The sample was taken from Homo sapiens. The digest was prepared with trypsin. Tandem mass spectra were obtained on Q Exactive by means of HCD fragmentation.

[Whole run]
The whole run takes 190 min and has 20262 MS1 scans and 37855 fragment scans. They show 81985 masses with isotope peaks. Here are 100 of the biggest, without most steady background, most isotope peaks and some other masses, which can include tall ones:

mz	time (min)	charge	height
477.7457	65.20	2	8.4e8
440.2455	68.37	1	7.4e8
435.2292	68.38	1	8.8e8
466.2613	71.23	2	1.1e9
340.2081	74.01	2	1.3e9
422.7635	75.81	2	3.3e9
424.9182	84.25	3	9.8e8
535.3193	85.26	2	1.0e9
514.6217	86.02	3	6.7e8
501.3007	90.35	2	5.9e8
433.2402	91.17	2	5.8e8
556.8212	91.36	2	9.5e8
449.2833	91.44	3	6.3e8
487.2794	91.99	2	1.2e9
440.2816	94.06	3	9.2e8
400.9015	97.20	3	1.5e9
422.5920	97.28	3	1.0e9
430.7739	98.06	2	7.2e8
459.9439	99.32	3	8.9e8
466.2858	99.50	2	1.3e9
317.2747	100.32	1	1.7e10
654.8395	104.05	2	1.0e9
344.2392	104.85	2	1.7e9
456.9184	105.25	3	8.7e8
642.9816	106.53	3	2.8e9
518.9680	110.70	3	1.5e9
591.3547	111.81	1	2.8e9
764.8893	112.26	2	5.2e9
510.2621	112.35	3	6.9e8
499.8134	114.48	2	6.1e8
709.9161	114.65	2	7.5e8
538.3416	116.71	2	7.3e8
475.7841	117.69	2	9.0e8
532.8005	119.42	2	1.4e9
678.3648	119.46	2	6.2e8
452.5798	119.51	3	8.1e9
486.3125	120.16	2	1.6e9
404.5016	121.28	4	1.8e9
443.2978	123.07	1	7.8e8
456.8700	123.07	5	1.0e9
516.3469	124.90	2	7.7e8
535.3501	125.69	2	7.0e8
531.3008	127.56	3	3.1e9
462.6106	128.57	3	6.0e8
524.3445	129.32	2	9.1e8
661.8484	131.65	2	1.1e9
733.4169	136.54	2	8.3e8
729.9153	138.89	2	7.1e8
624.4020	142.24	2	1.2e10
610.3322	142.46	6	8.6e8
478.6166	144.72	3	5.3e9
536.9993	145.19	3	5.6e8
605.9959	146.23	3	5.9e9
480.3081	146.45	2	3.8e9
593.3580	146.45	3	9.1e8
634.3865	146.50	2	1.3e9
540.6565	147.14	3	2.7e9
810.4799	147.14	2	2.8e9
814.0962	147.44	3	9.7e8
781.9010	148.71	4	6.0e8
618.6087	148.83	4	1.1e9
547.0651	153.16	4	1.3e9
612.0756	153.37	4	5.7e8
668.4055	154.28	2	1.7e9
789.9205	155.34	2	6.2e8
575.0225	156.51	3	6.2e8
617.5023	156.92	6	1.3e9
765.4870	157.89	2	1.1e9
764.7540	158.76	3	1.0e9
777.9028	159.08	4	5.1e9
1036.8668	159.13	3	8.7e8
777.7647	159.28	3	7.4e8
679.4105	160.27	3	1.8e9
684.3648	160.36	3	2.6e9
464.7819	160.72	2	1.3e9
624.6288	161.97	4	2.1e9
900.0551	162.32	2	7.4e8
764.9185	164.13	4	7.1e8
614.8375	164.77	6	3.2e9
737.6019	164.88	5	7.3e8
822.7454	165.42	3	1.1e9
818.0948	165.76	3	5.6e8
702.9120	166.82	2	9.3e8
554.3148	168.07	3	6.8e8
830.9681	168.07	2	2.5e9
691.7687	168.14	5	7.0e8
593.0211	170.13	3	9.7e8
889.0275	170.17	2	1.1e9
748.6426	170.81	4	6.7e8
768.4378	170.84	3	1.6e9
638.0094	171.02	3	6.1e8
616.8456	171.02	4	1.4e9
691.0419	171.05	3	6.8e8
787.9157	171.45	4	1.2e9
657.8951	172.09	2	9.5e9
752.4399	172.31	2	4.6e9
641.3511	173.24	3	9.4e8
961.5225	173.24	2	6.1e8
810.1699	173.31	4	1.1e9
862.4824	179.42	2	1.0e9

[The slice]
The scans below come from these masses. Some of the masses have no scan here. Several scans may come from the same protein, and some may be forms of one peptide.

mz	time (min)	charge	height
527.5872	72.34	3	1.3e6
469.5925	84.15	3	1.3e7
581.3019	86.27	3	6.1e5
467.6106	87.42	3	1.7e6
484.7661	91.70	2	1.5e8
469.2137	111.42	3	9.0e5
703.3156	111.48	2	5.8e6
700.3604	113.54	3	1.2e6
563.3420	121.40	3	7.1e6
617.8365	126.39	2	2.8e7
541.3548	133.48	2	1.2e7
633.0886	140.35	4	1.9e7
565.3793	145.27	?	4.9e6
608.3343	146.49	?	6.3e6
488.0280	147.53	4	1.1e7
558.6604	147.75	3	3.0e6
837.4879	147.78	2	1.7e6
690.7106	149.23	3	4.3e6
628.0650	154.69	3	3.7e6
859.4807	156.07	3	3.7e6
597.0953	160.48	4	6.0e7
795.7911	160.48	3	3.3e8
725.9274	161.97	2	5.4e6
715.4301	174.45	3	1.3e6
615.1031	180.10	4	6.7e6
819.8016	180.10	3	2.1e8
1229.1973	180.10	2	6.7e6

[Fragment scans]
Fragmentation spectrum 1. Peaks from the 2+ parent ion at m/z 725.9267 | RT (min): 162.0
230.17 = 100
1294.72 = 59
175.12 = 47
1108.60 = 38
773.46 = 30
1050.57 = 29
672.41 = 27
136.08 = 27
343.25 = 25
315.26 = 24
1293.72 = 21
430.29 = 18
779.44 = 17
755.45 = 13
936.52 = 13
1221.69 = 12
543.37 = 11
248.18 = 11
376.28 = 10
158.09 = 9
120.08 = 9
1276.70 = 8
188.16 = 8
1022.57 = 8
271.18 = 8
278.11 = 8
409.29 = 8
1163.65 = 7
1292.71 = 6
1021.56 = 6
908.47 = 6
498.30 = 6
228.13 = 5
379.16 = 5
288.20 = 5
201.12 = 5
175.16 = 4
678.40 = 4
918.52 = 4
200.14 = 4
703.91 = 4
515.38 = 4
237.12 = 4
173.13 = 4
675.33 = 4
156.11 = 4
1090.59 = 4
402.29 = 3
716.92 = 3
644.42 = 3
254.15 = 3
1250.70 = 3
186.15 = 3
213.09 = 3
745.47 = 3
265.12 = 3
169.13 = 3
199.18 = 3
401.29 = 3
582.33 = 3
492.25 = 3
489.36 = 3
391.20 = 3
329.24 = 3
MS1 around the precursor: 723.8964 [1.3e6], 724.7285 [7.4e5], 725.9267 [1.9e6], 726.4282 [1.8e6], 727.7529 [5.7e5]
Ions assigned:
ion	m/z
y1	175.12
y2	288.20
y3	401.29
y5	678.40
y6	779.44
y8	1021.56
y9	1108.60
b1	343.25
b2	430.29
b3	543.37
b4	672.41
b5	773.46
b6	936.52
b7	1050.57
b8	1163.65
y1-NH3	158.09
y2-NH3	271.18
y4-NH3	498.30
y9-H2O	1090.59
b5-H2O	755.45
b6-H2O	918.52
a1	315.26
a2	402.29
a3	515.38
a4	644.42
a5	745.47
a7	1022.57
p-H2O 2+	716.92
int. SL-CO	173.13
int. NL-CO	200.14
int. SL	201.12
int. NL	228.13
int. TY-CO	237.12
int. TY	265.12
int. YN	278.11
int. TYN	379.16
int. YNL	391.20
int. TYNL	492.25
imm(Y)	136.08
intact tag	230.17
Assignment: (tmt)-ISLETYNLLR
Posterior probability: 0.99
Protein: Plectin (PLEC, Q15149)

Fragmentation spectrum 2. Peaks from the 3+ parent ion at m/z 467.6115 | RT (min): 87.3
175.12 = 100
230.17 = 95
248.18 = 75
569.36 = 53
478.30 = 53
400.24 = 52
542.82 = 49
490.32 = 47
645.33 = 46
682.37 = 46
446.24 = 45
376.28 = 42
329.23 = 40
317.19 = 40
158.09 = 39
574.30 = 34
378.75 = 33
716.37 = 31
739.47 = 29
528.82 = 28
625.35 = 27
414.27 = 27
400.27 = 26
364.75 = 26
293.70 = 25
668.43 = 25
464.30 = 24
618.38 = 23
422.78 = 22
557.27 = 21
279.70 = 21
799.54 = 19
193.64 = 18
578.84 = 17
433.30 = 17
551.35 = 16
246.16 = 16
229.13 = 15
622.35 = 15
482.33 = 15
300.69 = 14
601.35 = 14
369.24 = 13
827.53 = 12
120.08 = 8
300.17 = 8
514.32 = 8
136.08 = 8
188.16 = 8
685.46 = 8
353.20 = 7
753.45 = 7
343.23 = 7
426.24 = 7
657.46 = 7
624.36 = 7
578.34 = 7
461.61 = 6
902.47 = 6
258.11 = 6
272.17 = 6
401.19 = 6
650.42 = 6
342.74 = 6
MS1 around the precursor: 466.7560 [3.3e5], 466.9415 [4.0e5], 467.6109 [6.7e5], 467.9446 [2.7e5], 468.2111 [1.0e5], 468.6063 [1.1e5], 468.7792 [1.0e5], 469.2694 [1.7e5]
Ions assigned:
ion	m/z
y1	175.12
y2	246.16
y3	317.19
y4	446.24
y5	574.30
y6	645.33
y7	716.37
y9	902.47
b1 2+	193.64
b3 2+	293.70
b4	685.46
b4 2+	343.23
b5 2+	378.75
b6	827.53
b6 2+	414.27
b7 2+	478.30
b8 2+	542.82
b9 2+	578.34
y1-NH3	158.09
y2-NH3	229.13
y3-NH3	300.17
y5-NH3	557.27
b2-NH3	482.33
b3-NH3	569.36
b4-NH3	668.43
b5-NH3	739.47
a4	657.46
a6	799.54
p-H2O 3+	461.61
int. QE	258.11
intact tag	230.17
Assignment: (tmt)-RLSVAAQEAAR
Posterior probability: 0.99
Protein: Plectin (PLEC, Q15149)

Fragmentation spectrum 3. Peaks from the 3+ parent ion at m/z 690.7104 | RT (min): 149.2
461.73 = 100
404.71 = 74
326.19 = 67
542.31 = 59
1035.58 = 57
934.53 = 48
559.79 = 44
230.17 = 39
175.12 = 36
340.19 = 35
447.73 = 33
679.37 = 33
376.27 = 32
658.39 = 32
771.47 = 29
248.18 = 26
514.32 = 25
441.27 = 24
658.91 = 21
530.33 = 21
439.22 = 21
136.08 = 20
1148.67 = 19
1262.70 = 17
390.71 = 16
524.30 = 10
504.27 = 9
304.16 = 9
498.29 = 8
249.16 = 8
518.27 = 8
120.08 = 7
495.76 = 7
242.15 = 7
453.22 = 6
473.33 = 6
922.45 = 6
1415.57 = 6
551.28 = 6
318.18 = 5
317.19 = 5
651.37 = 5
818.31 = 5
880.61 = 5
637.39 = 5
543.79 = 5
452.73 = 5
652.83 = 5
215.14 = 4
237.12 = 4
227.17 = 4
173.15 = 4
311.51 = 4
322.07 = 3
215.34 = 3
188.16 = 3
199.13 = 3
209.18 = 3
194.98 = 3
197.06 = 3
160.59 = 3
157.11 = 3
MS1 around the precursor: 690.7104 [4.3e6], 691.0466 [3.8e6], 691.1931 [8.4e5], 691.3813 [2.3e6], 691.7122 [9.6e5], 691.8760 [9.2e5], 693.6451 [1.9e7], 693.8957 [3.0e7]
Ions assigned:
ion	m/z
y1	175.12
y2	304.16
y4	530.33
y5	658.39
y6	771.47
y7	934.53
y8	1035.58
y9	1148.67
y10	1262.70
b2	441.27
b3	542.31
b4	679.37
b4 2+	340.19
b5 2+	404.71
b6	922.45
b6 2+	461.73
b7 2+	518.27
y1-H2O	157.11
b3-H2O	524.30
b6-H2O 2+	452.73
b6-NH3 2+	453.22
b8-H2O 2+	559.79
a3	514.32
a4	651.37
int. LT	215.14
int. LL	227.17
int. LQ	242.15
imm(Y)	136.08
intact tag	230.17
Assignment: (tmt)-PNTHENLTYLQLLER
Posterior probability: 0.99
Protein: Plectin (PLEC, Q15149) (or a close relative)

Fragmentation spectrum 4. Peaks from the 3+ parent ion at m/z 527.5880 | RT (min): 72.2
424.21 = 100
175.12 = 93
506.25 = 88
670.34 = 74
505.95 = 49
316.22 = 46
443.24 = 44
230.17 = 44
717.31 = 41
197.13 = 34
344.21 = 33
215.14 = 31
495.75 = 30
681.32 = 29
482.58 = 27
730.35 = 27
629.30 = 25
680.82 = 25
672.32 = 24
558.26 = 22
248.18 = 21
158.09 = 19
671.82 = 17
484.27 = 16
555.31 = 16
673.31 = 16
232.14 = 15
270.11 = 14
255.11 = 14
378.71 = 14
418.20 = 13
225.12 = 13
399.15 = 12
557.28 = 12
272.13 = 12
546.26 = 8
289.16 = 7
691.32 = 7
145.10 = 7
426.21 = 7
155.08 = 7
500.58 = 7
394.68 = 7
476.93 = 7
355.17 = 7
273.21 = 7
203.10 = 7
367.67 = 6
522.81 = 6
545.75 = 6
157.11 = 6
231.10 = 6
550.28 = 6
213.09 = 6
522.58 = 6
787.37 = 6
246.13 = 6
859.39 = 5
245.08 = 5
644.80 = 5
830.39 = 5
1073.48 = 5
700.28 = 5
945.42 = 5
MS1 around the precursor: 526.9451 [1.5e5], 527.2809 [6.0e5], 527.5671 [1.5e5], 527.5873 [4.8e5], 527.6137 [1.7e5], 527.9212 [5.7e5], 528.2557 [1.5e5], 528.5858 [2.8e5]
Ions assigned:
ion	m/z
y1	175.12
y3	418.20
y5 2+	367.67
y6 2+	424.21
y9 2+	545.75
b1	344.21
y1-H2O	157.11
y1-NH3	158.09
y2-H2O	272.13
y4-NH3	557.28
y7-NH3	945.42
y9-NH3	1073.48
b3-CH4SO	484.27
b4-CH4SO	555.31
b5-CH4SO	670.34
b5-NH3	717.31
b6-NH3	830.39
a1	316.22
p-CH4SO 3+	506.25
intact tag	230.17
y9 2+ 13C	546.26
Assignment: (tmt)-NM(ox)GADLC(cam)RQDR
Posterior probability: 0.99
Protein: Procollagen-lysine,2-oxoglutarate 5-dioxygenase 1 (PLOD1, Q02809)

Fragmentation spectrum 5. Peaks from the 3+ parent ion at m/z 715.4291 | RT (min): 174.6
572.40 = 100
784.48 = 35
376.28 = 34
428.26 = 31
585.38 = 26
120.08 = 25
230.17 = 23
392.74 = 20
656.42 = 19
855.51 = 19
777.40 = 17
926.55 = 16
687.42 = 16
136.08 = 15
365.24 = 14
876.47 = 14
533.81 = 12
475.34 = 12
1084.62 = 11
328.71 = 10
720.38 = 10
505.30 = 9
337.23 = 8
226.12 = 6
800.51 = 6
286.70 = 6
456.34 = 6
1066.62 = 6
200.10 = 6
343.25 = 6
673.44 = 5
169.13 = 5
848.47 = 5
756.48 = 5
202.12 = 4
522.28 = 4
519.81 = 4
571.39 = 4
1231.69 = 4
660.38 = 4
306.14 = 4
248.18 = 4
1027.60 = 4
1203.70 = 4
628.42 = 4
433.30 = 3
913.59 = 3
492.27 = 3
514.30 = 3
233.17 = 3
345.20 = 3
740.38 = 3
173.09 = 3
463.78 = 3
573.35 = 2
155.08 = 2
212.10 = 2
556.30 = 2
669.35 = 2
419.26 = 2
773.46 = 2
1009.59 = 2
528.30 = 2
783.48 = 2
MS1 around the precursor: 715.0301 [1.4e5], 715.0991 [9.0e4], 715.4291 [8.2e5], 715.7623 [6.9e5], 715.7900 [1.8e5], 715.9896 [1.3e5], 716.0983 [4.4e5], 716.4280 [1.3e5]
Ions assigned:
ion	m/z
y1	376.28
y2	475.34
y3	572.40
y3 2+	286.70
y4	687.42
y5	800.51
y6	913.59
b1	343.25
b2	456.34
b3	585.38
b4	656.42
b5	784.48
b6	855.51
b7	926.55
b8	1027.60
b9	1084.62
b10	1231.69
y5-NH3	783.48
b8-H2O	1009.59
b9-H2O	1066.62
a4	628.42
a5	756.48
a10	1203.70
int. AT-H2O	155.08
int. AT	173.09
int. AQ	200.10
int. TGF	306.14
imm(F)	120.08
intact tag	230.17
Assignment: (tmt)-LLEAQAATGFLLDPVK(tmt)
Posterior probability: 0.99
Protein: Plectin (PLEC, Q15149)

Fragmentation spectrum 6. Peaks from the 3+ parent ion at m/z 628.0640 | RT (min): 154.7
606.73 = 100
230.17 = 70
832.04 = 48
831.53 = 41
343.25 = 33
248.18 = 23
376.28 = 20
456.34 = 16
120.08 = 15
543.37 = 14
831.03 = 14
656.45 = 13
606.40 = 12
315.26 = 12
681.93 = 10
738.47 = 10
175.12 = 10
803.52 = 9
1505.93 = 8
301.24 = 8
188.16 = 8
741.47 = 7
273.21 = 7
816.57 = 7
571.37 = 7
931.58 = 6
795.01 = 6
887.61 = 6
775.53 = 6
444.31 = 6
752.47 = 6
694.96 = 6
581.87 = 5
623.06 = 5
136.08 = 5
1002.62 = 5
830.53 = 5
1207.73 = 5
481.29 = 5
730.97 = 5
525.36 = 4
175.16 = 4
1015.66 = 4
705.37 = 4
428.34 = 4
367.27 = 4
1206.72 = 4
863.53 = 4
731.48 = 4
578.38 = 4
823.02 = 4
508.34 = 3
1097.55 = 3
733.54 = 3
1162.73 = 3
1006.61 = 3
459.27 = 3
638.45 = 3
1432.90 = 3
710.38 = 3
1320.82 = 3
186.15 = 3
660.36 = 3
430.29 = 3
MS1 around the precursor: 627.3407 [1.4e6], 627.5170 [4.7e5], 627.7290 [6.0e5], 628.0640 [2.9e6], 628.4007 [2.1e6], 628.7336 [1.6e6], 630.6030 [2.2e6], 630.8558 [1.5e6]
Ions assigned:
ion	m/z
y1	376.28
y2	733.54
y2 2+	367.27
b1	343.25
b2	456.34
b3	543.37
b4	656.45
b5	803.52
b6	931.58
b7	1002.62
y3-CH4SO	816.57
y4-CH4SO	887.61
y5-CH4SO	1015.66
y6-CH4SO	1162.73
b3-H2O	525.36
b4-H2O	638.45
a1	315.26
a2	428.34
a5	775.53
p-CH4SO 3+	606.73
imm(F)	120.08
intact tag	230.17
Assignment: (tmt)-LISLFQAM(ox)K(tmt)K(tmt)
Posterior probability: 0.99
Protein: Plectin (PLEC, Q15149)

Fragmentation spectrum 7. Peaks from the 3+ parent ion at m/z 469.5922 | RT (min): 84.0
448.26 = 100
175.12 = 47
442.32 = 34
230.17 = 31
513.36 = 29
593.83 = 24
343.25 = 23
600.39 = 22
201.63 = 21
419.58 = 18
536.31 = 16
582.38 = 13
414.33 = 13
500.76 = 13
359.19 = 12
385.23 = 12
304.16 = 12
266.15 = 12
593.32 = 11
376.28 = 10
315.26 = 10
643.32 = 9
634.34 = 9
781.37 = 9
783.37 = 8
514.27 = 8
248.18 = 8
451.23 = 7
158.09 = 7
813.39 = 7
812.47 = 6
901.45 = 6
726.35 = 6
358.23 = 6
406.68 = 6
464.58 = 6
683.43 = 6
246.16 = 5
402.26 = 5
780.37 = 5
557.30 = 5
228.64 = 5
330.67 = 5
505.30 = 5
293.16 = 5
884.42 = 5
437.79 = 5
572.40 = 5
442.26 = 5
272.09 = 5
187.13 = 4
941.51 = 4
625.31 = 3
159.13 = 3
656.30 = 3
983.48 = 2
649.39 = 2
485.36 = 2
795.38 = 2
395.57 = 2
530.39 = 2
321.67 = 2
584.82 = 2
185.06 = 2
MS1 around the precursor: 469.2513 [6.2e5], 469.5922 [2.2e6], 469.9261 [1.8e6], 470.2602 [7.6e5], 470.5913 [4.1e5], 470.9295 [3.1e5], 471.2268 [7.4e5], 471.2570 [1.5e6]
Ions assigned:
ion	m/z
y1	175.12
y3	402.26
y3 2+	201.63
y4 2+	266.15
y5 2+	330.67
b1	343.25
b2	442.32
b3	513.36
b4	600.39
y1-NH3	158.09
y3-NH3	385.23
y4-NH3	514.27
y5-NH3	643.32
y5-H2O 2+	321.67
y8-CH4SO	901.45
b4-H2O	582.38
b5-CH4SO	683.43
b6-CH4SO	812.47
b7-CH4SO	941.51
a1	315.26
a2	414.33
a3	485.36
a4	572.40
p-CH4SO 3+	448.26
intact tag	230.17
Assignment: (tmt)-LVASM(ox)EEARR
Posterior probability: 0.99
Protein: Plectin (PLEC, Q15149)

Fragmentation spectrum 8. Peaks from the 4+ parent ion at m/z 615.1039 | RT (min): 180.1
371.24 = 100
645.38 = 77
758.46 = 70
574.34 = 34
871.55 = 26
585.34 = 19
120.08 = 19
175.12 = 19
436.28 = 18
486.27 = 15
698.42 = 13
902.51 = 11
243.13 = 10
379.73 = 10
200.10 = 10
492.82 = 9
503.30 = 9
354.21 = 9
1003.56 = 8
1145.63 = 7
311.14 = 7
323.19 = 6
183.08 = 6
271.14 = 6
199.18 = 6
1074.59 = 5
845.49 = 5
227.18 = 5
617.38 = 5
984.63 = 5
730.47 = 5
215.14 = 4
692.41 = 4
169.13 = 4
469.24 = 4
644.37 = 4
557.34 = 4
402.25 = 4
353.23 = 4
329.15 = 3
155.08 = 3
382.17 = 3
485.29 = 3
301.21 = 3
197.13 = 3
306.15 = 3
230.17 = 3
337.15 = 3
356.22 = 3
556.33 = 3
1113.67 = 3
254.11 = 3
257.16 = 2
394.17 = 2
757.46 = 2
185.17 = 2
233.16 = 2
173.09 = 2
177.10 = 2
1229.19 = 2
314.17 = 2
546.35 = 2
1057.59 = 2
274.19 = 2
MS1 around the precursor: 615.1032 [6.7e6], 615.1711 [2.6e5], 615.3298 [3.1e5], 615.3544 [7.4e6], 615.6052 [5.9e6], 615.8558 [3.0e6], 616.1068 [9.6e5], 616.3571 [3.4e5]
Ions assigned:
ion	m/z
y1	175.12
y2	274.19
y3	371.24
y4	486.27
y5	585.34
y6	698.42
y7	845.49
y8	902.51
y9	1003.56
y10	1074.59
y11	1145.63
b1	301.21
b2	402.25
b3	503.30
b4	574.34
b5	645.38
b6	758.46
b7	871.55
b8	984.63
b9	1113.67
y2-NH3	257.16
y3-H2O	353.23
y3-NH3	354.21
y4-NH3	469.24
b3-H2O	485.29
b4-H2O	556.33
a4	546.35
a5	617.38
a6	730.47
p 2+	1229.19
int. TA-H2O	155.08
int. PV-CO	169.13
int. TA	173.09
int. PV	197.13
int. LL-CO	199.18
int. AQ	200.10
int. LE-CO	215.14
int. LL	227.18
int. LE	243.13
int. AQA	271.14
int. TGF	306.15
int. EAQ-H2O	311.14
int. LEA	314.17
int. EAQ	329.15
int. LLE	356.22
imm(F)	120.08
intact tag	230.17
Assignment: (tmt)-ATTAALLLEAQAATGFLVDPVR
Posterior probability: 0.99
Protein: Plectin (PLEC, Q15149)

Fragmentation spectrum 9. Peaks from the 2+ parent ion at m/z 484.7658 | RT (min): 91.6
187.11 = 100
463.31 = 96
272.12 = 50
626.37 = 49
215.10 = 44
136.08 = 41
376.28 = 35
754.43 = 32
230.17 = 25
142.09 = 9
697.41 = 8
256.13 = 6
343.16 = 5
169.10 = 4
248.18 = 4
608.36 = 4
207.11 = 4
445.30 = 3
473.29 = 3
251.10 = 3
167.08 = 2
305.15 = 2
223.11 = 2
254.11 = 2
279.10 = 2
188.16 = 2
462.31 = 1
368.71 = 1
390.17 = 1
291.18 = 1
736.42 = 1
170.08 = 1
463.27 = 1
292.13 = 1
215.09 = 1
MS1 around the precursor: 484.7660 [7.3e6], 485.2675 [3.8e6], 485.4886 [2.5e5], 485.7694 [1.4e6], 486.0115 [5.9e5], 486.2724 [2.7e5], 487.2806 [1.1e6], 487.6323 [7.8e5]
Ions assigned:
ion	m/z
y1	376.28
y2	463.31
y3	626.37
y4	697.41
y5	754.43
b2	215.10
b3	272.12
b4	343.16
y2-H2O	445.30
y3-H2O	608.36
y5-H2O	736.42
y5-H2O 2+	368.71
b3-H2O	254.11
a2	187.11
int. YS-CO	223.11
int. YS	251.10
int. GAY	292.13
imm(Y)	136.08
intact tag	230.17
Assignment: DVGAYSK(tmt)
Posterior probability: 0.98
Protein: Plectin (PLEC, Q15149)

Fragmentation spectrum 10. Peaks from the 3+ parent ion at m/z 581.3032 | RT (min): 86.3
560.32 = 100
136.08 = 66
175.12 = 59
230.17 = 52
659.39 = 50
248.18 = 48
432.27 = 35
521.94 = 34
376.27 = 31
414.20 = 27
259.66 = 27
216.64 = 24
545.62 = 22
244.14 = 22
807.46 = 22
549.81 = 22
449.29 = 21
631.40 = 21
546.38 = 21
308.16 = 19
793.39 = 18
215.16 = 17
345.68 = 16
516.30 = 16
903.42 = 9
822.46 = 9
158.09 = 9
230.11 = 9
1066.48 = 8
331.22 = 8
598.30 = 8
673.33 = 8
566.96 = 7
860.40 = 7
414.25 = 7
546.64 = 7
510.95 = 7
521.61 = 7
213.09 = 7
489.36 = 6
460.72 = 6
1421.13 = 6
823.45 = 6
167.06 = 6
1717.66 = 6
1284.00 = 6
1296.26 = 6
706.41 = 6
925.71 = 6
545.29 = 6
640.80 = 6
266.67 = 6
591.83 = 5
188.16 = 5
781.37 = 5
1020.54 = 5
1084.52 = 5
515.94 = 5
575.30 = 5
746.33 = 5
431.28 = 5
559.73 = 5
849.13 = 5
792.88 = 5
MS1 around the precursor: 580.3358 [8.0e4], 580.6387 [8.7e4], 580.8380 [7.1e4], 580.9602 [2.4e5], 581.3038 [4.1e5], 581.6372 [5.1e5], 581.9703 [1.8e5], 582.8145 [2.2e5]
Ions assigned:
ion	m/z
y1	175.12
y3 2+	216.64
y5 2+	345.68
y7 2+	460.72
b1	331.22
b2	432.27
b3	560.32
b4	659.39
b5	822.46
y1-NH3	158.09
y5-NH3	673.33
y7-NH3	903.42
y8-NH3	1066.48
b2-H2O	414.25
a4	631.40
p-H2O 3+	575.30
int. TQ	230.11
imm(Y)	136.08
intact tag	230.17
Assignment: (tmt)-TTQVYTEEETRR
Posterior probability: 0.99
Protein: Plectin (PLEC, Q15149)

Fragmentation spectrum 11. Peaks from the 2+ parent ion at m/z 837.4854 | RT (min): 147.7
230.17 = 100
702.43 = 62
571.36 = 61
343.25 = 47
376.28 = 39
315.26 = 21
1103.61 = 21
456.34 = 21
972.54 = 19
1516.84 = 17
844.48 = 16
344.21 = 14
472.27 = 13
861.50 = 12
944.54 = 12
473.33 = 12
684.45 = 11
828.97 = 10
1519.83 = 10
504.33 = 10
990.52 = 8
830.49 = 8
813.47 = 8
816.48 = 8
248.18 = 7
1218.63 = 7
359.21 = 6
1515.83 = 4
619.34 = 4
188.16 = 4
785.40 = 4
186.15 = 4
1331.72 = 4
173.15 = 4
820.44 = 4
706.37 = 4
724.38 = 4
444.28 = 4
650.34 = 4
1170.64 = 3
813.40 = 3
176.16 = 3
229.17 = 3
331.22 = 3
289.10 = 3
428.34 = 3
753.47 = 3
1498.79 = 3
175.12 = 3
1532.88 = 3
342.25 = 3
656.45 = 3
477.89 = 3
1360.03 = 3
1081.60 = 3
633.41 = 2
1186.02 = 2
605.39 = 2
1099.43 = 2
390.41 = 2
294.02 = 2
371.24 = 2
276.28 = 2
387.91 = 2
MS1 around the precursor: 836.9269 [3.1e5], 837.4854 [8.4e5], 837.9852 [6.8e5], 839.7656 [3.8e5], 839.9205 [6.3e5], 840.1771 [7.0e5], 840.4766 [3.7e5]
Ions assigned:
ion	m/z
y1	376.28
y2	504.33
y3	605.39
y4	702.43
y5	830.49
y6	990.52
y7	1103.61
y8	1218.63
y9	1331.72
b1	343.25
b2	456.34
b3	571.36
b4	684.45
b5	844.48
b6	972.54
b8	1170.64
y5-NH3	813.47
a1	315.26
a2	428.34
a4	656.45
a5	816.48
a6	944.54
p-NH3 2+	828.97
int. C(cam)Q	289.10
intact tag	230.17
Assignment: (tmt)-LIDLC(cam)QPTQK(tmt)
Posterior probability: 0.99
Protein: Structural maintenance of chromosomes protein 1A (SMC1A, Q14683)

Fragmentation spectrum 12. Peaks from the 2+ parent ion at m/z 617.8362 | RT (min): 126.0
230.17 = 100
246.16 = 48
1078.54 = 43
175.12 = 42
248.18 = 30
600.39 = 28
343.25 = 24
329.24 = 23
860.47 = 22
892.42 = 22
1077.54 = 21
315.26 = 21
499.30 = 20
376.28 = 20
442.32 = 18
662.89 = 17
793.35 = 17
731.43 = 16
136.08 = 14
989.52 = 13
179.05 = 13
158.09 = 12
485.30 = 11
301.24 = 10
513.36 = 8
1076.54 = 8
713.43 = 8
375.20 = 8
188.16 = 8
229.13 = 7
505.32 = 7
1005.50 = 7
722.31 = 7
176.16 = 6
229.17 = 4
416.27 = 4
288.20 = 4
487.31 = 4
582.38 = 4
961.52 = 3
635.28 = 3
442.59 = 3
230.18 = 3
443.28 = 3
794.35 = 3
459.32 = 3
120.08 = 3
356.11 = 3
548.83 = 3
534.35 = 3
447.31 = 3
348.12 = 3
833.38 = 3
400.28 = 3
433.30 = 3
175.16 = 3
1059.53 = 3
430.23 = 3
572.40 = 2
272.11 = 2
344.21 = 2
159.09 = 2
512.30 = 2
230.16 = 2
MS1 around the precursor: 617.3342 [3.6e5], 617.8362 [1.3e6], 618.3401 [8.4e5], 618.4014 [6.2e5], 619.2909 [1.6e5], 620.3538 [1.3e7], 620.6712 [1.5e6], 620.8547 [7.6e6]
Relative to scan 7, this peptide measures about 172.10 Da lighter. Recurring here: that scan's b1, b2, b3, b4 and y1.
Ions assigned:
ion	m/z
y1	175.12
y2	246.16
y3	375.20
y5	635.28
y6	722.31
y7	793.35
y8	892.42
b1	343.25
b2	442.32
b3	513.36
b4	600.39
b5	731.43
b6	860.47
b7	989.52
y1-NH3	158.09
y2-NH3	229.13
b4-H2O	582.38
b5-H2O	713.43
a1	315.26
a4	572.40
a7	961.52
int. SME	348.12
intact tag	230.17
Assignment: (tmt)-LVASMEEAR
Posterior probability: 0.99
Protein: Plectin (PLEC, Q15149)

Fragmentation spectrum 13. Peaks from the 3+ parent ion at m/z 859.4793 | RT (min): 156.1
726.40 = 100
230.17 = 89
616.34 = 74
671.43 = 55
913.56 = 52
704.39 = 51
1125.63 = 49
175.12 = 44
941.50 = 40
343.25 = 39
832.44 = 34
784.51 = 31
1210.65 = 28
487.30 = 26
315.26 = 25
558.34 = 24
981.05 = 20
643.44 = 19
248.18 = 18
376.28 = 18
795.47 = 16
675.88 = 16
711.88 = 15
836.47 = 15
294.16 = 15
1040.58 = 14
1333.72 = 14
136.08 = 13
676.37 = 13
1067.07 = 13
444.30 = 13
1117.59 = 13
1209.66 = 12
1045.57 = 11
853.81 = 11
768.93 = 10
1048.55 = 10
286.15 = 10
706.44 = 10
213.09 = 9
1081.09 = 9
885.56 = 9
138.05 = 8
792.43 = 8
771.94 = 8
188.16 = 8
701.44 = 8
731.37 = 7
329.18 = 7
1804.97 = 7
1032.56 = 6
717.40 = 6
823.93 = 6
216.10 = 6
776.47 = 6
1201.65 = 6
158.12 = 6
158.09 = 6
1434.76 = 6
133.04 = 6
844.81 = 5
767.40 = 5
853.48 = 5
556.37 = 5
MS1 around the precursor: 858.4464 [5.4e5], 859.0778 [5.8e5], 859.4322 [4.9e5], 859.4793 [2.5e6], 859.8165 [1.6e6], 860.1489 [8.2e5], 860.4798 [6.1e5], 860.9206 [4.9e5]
Ions assigned:
ion	m/z
y1	175.12
y4	487.30
y5	616.34
y6	731.37
y8	941.50
y9	1040.58
y12 2+	675.88
y13 2+	726.40
y15 2+	832.44
y20 2+	1067.07
y21 2+	1117.59
b1	343.25
b2	444.30
b4	558.34
b5	671.43
b6	784.51
b7	913.56
b9	1125.63
b13 2+	768.93
b17 2+	981.05
b18 2+	1045.57
b19 2+	1081.09
b21 2+	1201.65
y1-NH3	158.09
y2-NH3	286.15
y12-NH3	1333.72
y13-NH3	1434.76
y13-H2O 2+	717.40
y15-NH3 2+	823.93
a1	315.26
a5	643.44
a7	885.56
p-H2O 3+	853.48
p-NH3 3+	853.81
int. PD	213.09
int. TGG	216.10
int. TGGL	329.18
intact tag	230.17
Assignment: (tmt)-LTGGLIEPDTPGRVPLDEALQR
Posterior probability: 0.99
Protein: Plectin (PLEC, Q15149)

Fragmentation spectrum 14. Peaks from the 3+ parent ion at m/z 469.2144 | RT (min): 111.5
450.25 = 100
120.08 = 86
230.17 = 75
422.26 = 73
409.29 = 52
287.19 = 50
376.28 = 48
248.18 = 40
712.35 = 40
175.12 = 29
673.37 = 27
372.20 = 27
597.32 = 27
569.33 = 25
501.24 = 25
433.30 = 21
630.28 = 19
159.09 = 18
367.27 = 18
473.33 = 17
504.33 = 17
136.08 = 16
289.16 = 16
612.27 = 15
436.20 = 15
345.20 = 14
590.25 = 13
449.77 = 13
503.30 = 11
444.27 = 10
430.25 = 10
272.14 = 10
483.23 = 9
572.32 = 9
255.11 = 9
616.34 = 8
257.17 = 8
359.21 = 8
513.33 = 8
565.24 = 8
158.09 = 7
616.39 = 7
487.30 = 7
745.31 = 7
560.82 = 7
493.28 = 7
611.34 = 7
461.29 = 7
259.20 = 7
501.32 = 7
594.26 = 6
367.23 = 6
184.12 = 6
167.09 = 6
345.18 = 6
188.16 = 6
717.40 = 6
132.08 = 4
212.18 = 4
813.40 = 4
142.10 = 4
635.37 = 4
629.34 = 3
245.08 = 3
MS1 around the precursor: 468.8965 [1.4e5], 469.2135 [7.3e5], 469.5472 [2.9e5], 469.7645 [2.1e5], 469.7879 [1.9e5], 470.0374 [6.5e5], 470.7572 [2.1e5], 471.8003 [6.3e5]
Ions assigned:
ion	m/z
y1	175.12
y2	289.16
y3	436.20
y4	565.24
b1	287.19
b2	450.25
b3	597.32
b4	712.35
y1-NH3	158.09
y2-NH3	272.14
y3-CH4SO	372.20
y4-CH4SO	501.24
y5-CH4SO	630.28
y6-CH4SO	745.31
a1	259.20
a2	422.26
a3	569.33
int. DE	245.08
imm(F)	120.08
imm(Y)	136.08
intact tag	230.17
Assignment: (tmt)-GYFDEEM(ox)NR
Posterior probability: 0.99
Protein: Plectin (PLEC, Q15149) (or a close relative)

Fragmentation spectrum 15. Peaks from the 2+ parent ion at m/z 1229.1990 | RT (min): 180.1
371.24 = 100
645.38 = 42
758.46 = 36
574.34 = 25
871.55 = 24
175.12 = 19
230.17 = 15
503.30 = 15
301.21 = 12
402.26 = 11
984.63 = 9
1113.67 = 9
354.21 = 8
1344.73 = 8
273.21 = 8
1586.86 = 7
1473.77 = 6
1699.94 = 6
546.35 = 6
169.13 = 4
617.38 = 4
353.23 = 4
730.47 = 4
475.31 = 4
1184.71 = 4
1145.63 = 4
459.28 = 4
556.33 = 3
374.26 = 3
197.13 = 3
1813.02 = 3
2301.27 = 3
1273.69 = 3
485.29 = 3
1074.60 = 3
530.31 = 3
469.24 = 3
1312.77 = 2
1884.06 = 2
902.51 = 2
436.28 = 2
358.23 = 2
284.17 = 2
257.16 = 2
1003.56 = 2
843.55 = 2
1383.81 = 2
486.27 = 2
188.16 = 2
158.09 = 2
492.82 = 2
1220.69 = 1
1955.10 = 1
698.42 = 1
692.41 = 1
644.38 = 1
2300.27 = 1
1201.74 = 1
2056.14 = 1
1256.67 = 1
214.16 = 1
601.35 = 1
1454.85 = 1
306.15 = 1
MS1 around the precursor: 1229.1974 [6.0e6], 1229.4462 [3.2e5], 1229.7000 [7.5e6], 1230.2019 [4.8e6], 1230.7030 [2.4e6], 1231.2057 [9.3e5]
The same neutral mass as scan 8, in a different charge state and at about the same time. Recurring here: that scan's y1, y3, y4, y6, y8, y9, y10 and y11.
Ions assigned:
ion	m/z
y1	175.12
y3	371.24
y4	486.27
y6	698.42
y8	902.51
y9	1003.56
y10	1074.60
y11	1145.63
y12	1273.69
y13	1344.73
y14	1473.77
y15	1586.86
y16	1699.94
y17	1813.02
y18	1884.06
y19	1955.10
y20	2056.14
b1	301.21
b2	402.26
b3	503.30
b4	574.34
b5	645.38
b6	758.46
b7	871.55
b8	984.63
b9	1113.67
b10	1184.71
b11	1312.77
b12	1383.81
b13	1454.85
y1-NH3	158.09
y2-NH3	257.16
y3-H2O	353.23
y3-NH3	354.21
y4-NH3	469.24
y12-NH3	1256.67
b3-H2O	485.29
b4-H2O	556.33
a1	273.21
a2	374.26
a3	475.31
a4	546.35
a5	617.38
a6	730.47
a7	843.55
p-NH3 2+	1220.69
int. PV-CO	169.13
int. PV	197.13
int. TGF	306.15
intact tag	230.17
Assignment: (tmt)-ATTAALLLEAQAATGFLVDPVR
Posterior probability: 0.99
Protein: Plectin (PLEC, Q15149)

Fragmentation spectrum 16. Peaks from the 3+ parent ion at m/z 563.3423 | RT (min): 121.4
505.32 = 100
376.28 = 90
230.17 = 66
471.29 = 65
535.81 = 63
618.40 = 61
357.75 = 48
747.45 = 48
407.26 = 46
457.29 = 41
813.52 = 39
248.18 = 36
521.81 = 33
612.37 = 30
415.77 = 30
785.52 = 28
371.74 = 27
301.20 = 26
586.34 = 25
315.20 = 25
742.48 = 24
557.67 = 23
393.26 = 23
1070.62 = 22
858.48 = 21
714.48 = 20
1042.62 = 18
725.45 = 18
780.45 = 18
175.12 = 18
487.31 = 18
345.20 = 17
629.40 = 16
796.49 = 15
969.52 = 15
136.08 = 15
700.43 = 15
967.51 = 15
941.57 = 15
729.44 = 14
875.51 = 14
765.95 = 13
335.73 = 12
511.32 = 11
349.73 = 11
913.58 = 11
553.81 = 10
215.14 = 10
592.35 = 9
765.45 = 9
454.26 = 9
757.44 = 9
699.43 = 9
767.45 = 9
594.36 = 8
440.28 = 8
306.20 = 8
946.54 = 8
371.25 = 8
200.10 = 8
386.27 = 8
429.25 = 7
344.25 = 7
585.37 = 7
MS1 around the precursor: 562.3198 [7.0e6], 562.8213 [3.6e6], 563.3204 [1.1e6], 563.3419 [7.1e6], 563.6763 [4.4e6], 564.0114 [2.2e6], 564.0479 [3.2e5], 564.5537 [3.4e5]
Ions assigned:
ion	m/z
y1	376.28
y2	505.32
y3	618.40
y4	747.45
y5	875.51
y6	946.54
b1	386.27
b4	629.40
b4 2+	315.20
b5	742.48
b5 2+	371.74
b6	813.52
b6 2+	407.26
b7	941.57
b7 2+	471.29
b8	1070.62
b8 2+	535.81
b9 2+	592.35
y2-H2O	487.31
y4-H2O	729.44
y5-NH3	858.48
y5-H2O 2+	429.25
b2-NH3	440.28
b3-NH3	511.32
b4-NH3	612.37
b4-H2O 2+	306.20
b5-NH3	725.45
b6-NH3	796.49
a5	714.48
a6	785.52
a7	913.58
a8	1042.62
p-NH3 3+	557.67
int. AQ	200.10
int. TL	215.14
intact tag	230.17
Assignment: (tmt)-RAATLAQELEK(tmt)
Posterior probability: 0.99
Protein: Structural maintenance of chromosomes protein 1A (SMC1A, Q14683)

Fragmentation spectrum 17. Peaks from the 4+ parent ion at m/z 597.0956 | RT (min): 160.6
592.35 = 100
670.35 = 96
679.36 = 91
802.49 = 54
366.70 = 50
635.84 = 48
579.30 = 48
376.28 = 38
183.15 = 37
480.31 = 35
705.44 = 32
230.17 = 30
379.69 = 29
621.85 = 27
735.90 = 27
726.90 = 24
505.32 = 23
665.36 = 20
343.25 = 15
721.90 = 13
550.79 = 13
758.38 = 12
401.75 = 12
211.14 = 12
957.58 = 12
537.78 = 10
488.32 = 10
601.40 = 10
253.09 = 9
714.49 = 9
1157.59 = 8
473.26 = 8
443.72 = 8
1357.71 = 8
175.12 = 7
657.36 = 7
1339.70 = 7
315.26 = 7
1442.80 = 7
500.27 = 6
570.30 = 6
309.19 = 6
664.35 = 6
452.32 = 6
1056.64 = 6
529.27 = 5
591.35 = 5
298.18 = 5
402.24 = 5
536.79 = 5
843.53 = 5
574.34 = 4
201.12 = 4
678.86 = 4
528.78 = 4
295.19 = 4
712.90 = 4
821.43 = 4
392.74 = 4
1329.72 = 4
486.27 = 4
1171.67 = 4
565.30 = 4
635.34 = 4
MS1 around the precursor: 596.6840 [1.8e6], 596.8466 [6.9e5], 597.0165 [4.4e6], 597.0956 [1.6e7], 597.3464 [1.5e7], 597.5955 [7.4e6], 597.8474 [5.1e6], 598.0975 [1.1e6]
Ions assigned:
ion	m/z
y1	376.28
y2	505.32
y3	592.35
y4	705.44
y5	802.49
y5 2+	401.75
b4	758.38
b4 2+	379.69
b5 2+	443.72
b6 2+	500.27
b7 2+	550.79
b8	1157.59
b8 2+	579.30
b9 2+	635.84
b10	1357.71
b10 2+	679.36
b11 2+	735.90
y3-H2O	574.34
y5-H2O 2+	392.74
b2-NH3	529.27
b8-H2O 2+	570.30
b10-H2O	1339.70
b10-H2O 2+	670.35
b11-H2O 2+	726.90
a10	1329.72
int. LP-CO	183.15
int. LS	201.12
int. LP	211.14
int. PLS	298.18
intact tag	230.17
Assignment: (tmt)-C(cam)RPDQLTGLSLLPLSEK(tmt)
Posterior probability: 0.99
Protein: Plectin (PLEC, Q15149)

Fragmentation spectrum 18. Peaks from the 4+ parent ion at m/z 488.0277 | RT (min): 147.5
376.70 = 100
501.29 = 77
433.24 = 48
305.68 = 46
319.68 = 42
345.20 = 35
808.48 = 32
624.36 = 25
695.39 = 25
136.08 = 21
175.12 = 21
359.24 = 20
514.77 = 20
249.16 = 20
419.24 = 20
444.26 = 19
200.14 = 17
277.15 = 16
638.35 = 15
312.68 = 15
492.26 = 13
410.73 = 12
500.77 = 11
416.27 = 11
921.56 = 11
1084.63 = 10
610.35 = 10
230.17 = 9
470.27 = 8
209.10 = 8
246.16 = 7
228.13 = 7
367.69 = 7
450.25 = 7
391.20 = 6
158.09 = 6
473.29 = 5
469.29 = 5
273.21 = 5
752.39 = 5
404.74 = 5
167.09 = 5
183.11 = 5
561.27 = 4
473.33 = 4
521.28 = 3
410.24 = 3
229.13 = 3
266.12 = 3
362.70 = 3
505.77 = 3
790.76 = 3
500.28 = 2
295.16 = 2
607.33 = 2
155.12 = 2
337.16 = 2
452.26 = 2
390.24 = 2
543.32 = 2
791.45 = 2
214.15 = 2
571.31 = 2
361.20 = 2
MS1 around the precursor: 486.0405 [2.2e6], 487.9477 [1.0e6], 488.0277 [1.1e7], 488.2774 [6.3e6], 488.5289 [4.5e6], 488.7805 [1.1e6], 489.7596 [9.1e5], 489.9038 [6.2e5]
Ions assigned:
ion	m/z
y1	175.12
y2	246.16
y3	359.24
y5	624.36
y5 2+	312.68
y6	695.39
y7	808.48
y7 2+	404.74
y8	921.56
y9	1084.63
b1	345.20
b2	444.26
b3	501.29
b4	638.35
b4 2+	319.68
b5	752.39
b5 2+	376.70
b6 2+	433.24
b7 2+	514.77
b8 2+	571.31
y1-NH3	158.09
y2-NH3	229.13
y4-H2O	469.29
y4-NH3	470.27
y5-NH3	607.33
y7-NH3	791.45
b5-H2O 2+	367.69
b7-H2O 2+	505.77
a2	416.27
a3	473.29
a4	610.35
int. NI-CO	200.14
int. AH	209.10
int. NI	228.13
int. IY-CO	249.16
int. HQ	266.12
int. IY	277.15
int. AHQ	337.16
int. IYI	390.24
int. NIY	391.20
int. LAHQ	450.25
imm(Y)	136.08
intact tag	230.17
Assignment: (tmt)-DVGHNIYILAHQLAR
Posterior probability: 0.99
Protein: Inositol 1,4,5-trisphosphate-gated calcium channel ITPR2 (ITPR2, Q14571)

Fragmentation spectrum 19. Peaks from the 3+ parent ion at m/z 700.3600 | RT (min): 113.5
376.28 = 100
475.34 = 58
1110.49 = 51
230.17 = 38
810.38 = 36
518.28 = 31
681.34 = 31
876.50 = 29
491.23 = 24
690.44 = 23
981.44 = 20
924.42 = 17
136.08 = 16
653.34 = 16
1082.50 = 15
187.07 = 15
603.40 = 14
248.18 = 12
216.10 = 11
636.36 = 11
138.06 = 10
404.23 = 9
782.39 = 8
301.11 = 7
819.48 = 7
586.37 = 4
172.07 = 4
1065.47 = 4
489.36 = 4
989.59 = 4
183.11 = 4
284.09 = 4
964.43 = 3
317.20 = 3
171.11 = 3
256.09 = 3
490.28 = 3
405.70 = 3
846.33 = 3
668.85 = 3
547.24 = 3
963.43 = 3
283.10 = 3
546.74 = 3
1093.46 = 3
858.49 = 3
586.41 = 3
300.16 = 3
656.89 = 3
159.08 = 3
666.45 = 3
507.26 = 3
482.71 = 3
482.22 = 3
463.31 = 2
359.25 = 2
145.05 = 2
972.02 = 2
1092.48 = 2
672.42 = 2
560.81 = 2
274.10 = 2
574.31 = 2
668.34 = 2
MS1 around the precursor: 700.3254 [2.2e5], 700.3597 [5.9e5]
Ions assigned:
ion	m/z
y1	376.28
y2	475.34
y3	603.40
y4	690.44
y5	819.48
y6	876.50
y7	989.59
b1	317.20
b2	404.23
b3	518.28
b4	681.34
b5	810.38
b6	924.42
b7	981.44
b8	1110.49
y1-NH3	359.25
y3-NH3	586.37
y4-H2O	672.42
y6-H2O	858.49
y12-H2O 2+	782.39
b7-H2O	963.43
b7-NH3	964.43
b8-H2O	1092.48
b8-NH3	1093.46
a3	490.28
a4	653.34
a8	1082.50
int. GE-CO	159.08
int. IG	171.11
int. NG	172.07
int. GE	187.07
int. SQ	216.10
int. GES-H2O	256.09
int. GES	274.10
int. ENG-H2O	283.10
int. GEI	300.16
int. ENG	301.11
imm(Y)	136.08
intact tag	230.17
Assignment: (tmt)-SSNYENGEIGESQVK(tmt)
Posterior probability: 0.99
Protein: Inositol 1,4,5-trisphosphate-gated calcium channel ITPR2 (ITPR2, Q14571)

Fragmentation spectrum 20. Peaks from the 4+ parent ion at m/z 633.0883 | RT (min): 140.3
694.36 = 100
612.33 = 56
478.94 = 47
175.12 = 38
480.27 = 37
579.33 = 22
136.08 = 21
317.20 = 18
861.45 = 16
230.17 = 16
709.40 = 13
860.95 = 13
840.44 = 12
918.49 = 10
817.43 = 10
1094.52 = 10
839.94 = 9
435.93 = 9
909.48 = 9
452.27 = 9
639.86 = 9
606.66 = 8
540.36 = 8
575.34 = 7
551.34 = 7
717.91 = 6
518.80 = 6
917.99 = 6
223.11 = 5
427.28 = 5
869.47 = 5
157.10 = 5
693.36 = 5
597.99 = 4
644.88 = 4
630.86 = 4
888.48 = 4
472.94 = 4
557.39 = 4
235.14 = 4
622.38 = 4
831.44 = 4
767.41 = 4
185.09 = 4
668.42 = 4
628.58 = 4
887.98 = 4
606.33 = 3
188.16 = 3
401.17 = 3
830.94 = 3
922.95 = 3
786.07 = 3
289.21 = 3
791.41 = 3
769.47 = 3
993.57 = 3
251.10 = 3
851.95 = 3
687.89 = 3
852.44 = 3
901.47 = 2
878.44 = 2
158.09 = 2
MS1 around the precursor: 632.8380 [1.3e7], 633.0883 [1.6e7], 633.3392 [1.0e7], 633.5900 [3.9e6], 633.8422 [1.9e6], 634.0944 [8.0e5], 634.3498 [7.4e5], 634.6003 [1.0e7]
Ions assigned:
ion	m/z
y1	175.12
y4	557.39
y8 2+	518.80
y9 2+	575.34
y10 3+	435.93
y11 2+	717.91
y11 3+	478.94
y14 2+	869.47
y15 2+	917.99
y15 3+	612.33
b1	317.20
b2	480.27
b3	579.33
b4	694.36
b5	791.41
b6	878.44
b8	1094.52
y1-NH3	158.09
y3-NH3	427.28
y4-NH3	540.36
y5-NH3	668.42
y6-NH3	769.47
y10-NH3 2+	644.88
y11-NH3 2+	709.40
y13-NH3 2+	817.43
y14-NH3 2+	860.95
y15-NH3 2+	909.48
a1	289.21
a2	452.27
a3	551.34
p-NH3 4+	628.58
int. PS-CO	157.10
int. PS	185.09
int. SY-CO	223.11
int. SY	251.10
int. DPST	401.17
imm(Y)	136.08
intact tag	230.17
y14-NH3 2+ 13C	861.45
y15 2+ 13C	918.49
Assignment: (tmt)-SYVDPSTDERLSYTQLLRR picked at isotope +1
Posterior probability: 0.99
Protein: Plectin (PLEC, Q15149)

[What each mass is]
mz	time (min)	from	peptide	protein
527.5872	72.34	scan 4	(tmt)-NM(ox)GADLC(cam)RQDR	PLOD1
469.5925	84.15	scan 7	(tmt)-LVASM(ox)EEARR	PLEC
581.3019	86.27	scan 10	(tmt)-TTQVYTEEETRR	PLEC
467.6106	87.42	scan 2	(tmt)-RLSVAAQEAAR	PLEC
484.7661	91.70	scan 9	DVGAYSK(tmt)	PLEC
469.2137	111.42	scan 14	(tmt)-GYFDEEM(ox)NR	PLEC (or a close relative)
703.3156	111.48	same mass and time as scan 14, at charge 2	(tmt)-GYFDEEM(ox)NR	PLEC (or a close relative)
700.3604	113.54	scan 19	(tmt)-SSNYENGEIGESQVK(tmt)	ITPR2
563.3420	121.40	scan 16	(tmt)-RAATLAQELEK(tmt)	SMC1A
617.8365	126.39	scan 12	(tmt)-LVASMEEAR	PLEC
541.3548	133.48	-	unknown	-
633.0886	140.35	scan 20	(tmt)-SYVDPSTDERLSYTQLLRR picked at isotope +1	PLEC
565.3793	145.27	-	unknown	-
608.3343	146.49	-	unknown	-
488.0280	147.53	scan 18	(tmt)-DVGHNIYILAHQLAR	ITPR2
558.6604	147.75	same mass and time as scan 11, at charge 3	(tmt)-LIDLC(cam)QPTQK(tmt)	SMC1A
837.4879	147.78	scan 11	(tmt)-LIDLC(cam)QPTQK(tmt)	SMC1A
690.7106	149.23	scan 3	(tmt)-PNTHENLTYLQLLER	PLEC (or a close relative)
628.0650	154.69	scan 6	(tmt)-LISLFQAM(ox)K(tmt)K(tmt)	PLEC
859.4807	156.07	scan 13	(tmt)-LTGGLIEPDTPGRVPLDEALQR	PLEC
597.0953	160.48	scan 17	(tmt)-C(cam)RPDQLTGLSLLPLSEK(tmt)	PLEC
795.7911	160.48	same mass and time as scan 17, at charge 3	(tmt)-C(cam)RPDQLTGLSLLPLSEK(tmt)	PLEC
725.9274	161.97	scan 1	(tmt)-ISLETYNLLR	PLEC
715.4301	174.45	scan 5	(tmt)-LLEAQAATGFLLDPVK(tmt)	PLEC
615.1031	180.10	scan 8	(tmt)-ATTAALLLEAQAATGFLVDPVR	PLEC
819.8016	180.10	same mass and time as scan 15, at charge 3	(tmt)-ATTAALLLEAQAATGFLVDPVR	PLEC
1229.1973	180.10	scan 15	(tmt)-ATTAALLLEAQAATGFLVDPVR	PLEC

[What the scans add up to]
- Scans 1, 2, 3, 5, 6, 7, 8, 9, 10, 12, 13, 14, 15, 17 and 20: 14 peptides of Plectin (PLEC, Q15149). These scans cover residues 2419-2429, 2685-2694, 2970-2978, 2993-3007, 3336-3352, 3519-3540, 3691-3702, 3795-3804, 3860-3875, 3982-4000, 4159-4168, 4530-4551 and 4564-4570 of its 4684 residues. 2 of the peptides could also come from a close relative.
- Scans 11 and 16: 2 peptides of Structural maintenance of chromosomes protein 1A (SMC1A, Q14683). These scans cover residues 385-395 and 519-528 of its 1233 residues.
- Scans 18 and 19: 2 peptides of Inositol 1,4,5-trisphosphate-gated calcium channel ITPR2 (ITPR2, Q14571). These scans cover residues 1133-1147 and 2103-2117 of its 2701 residues.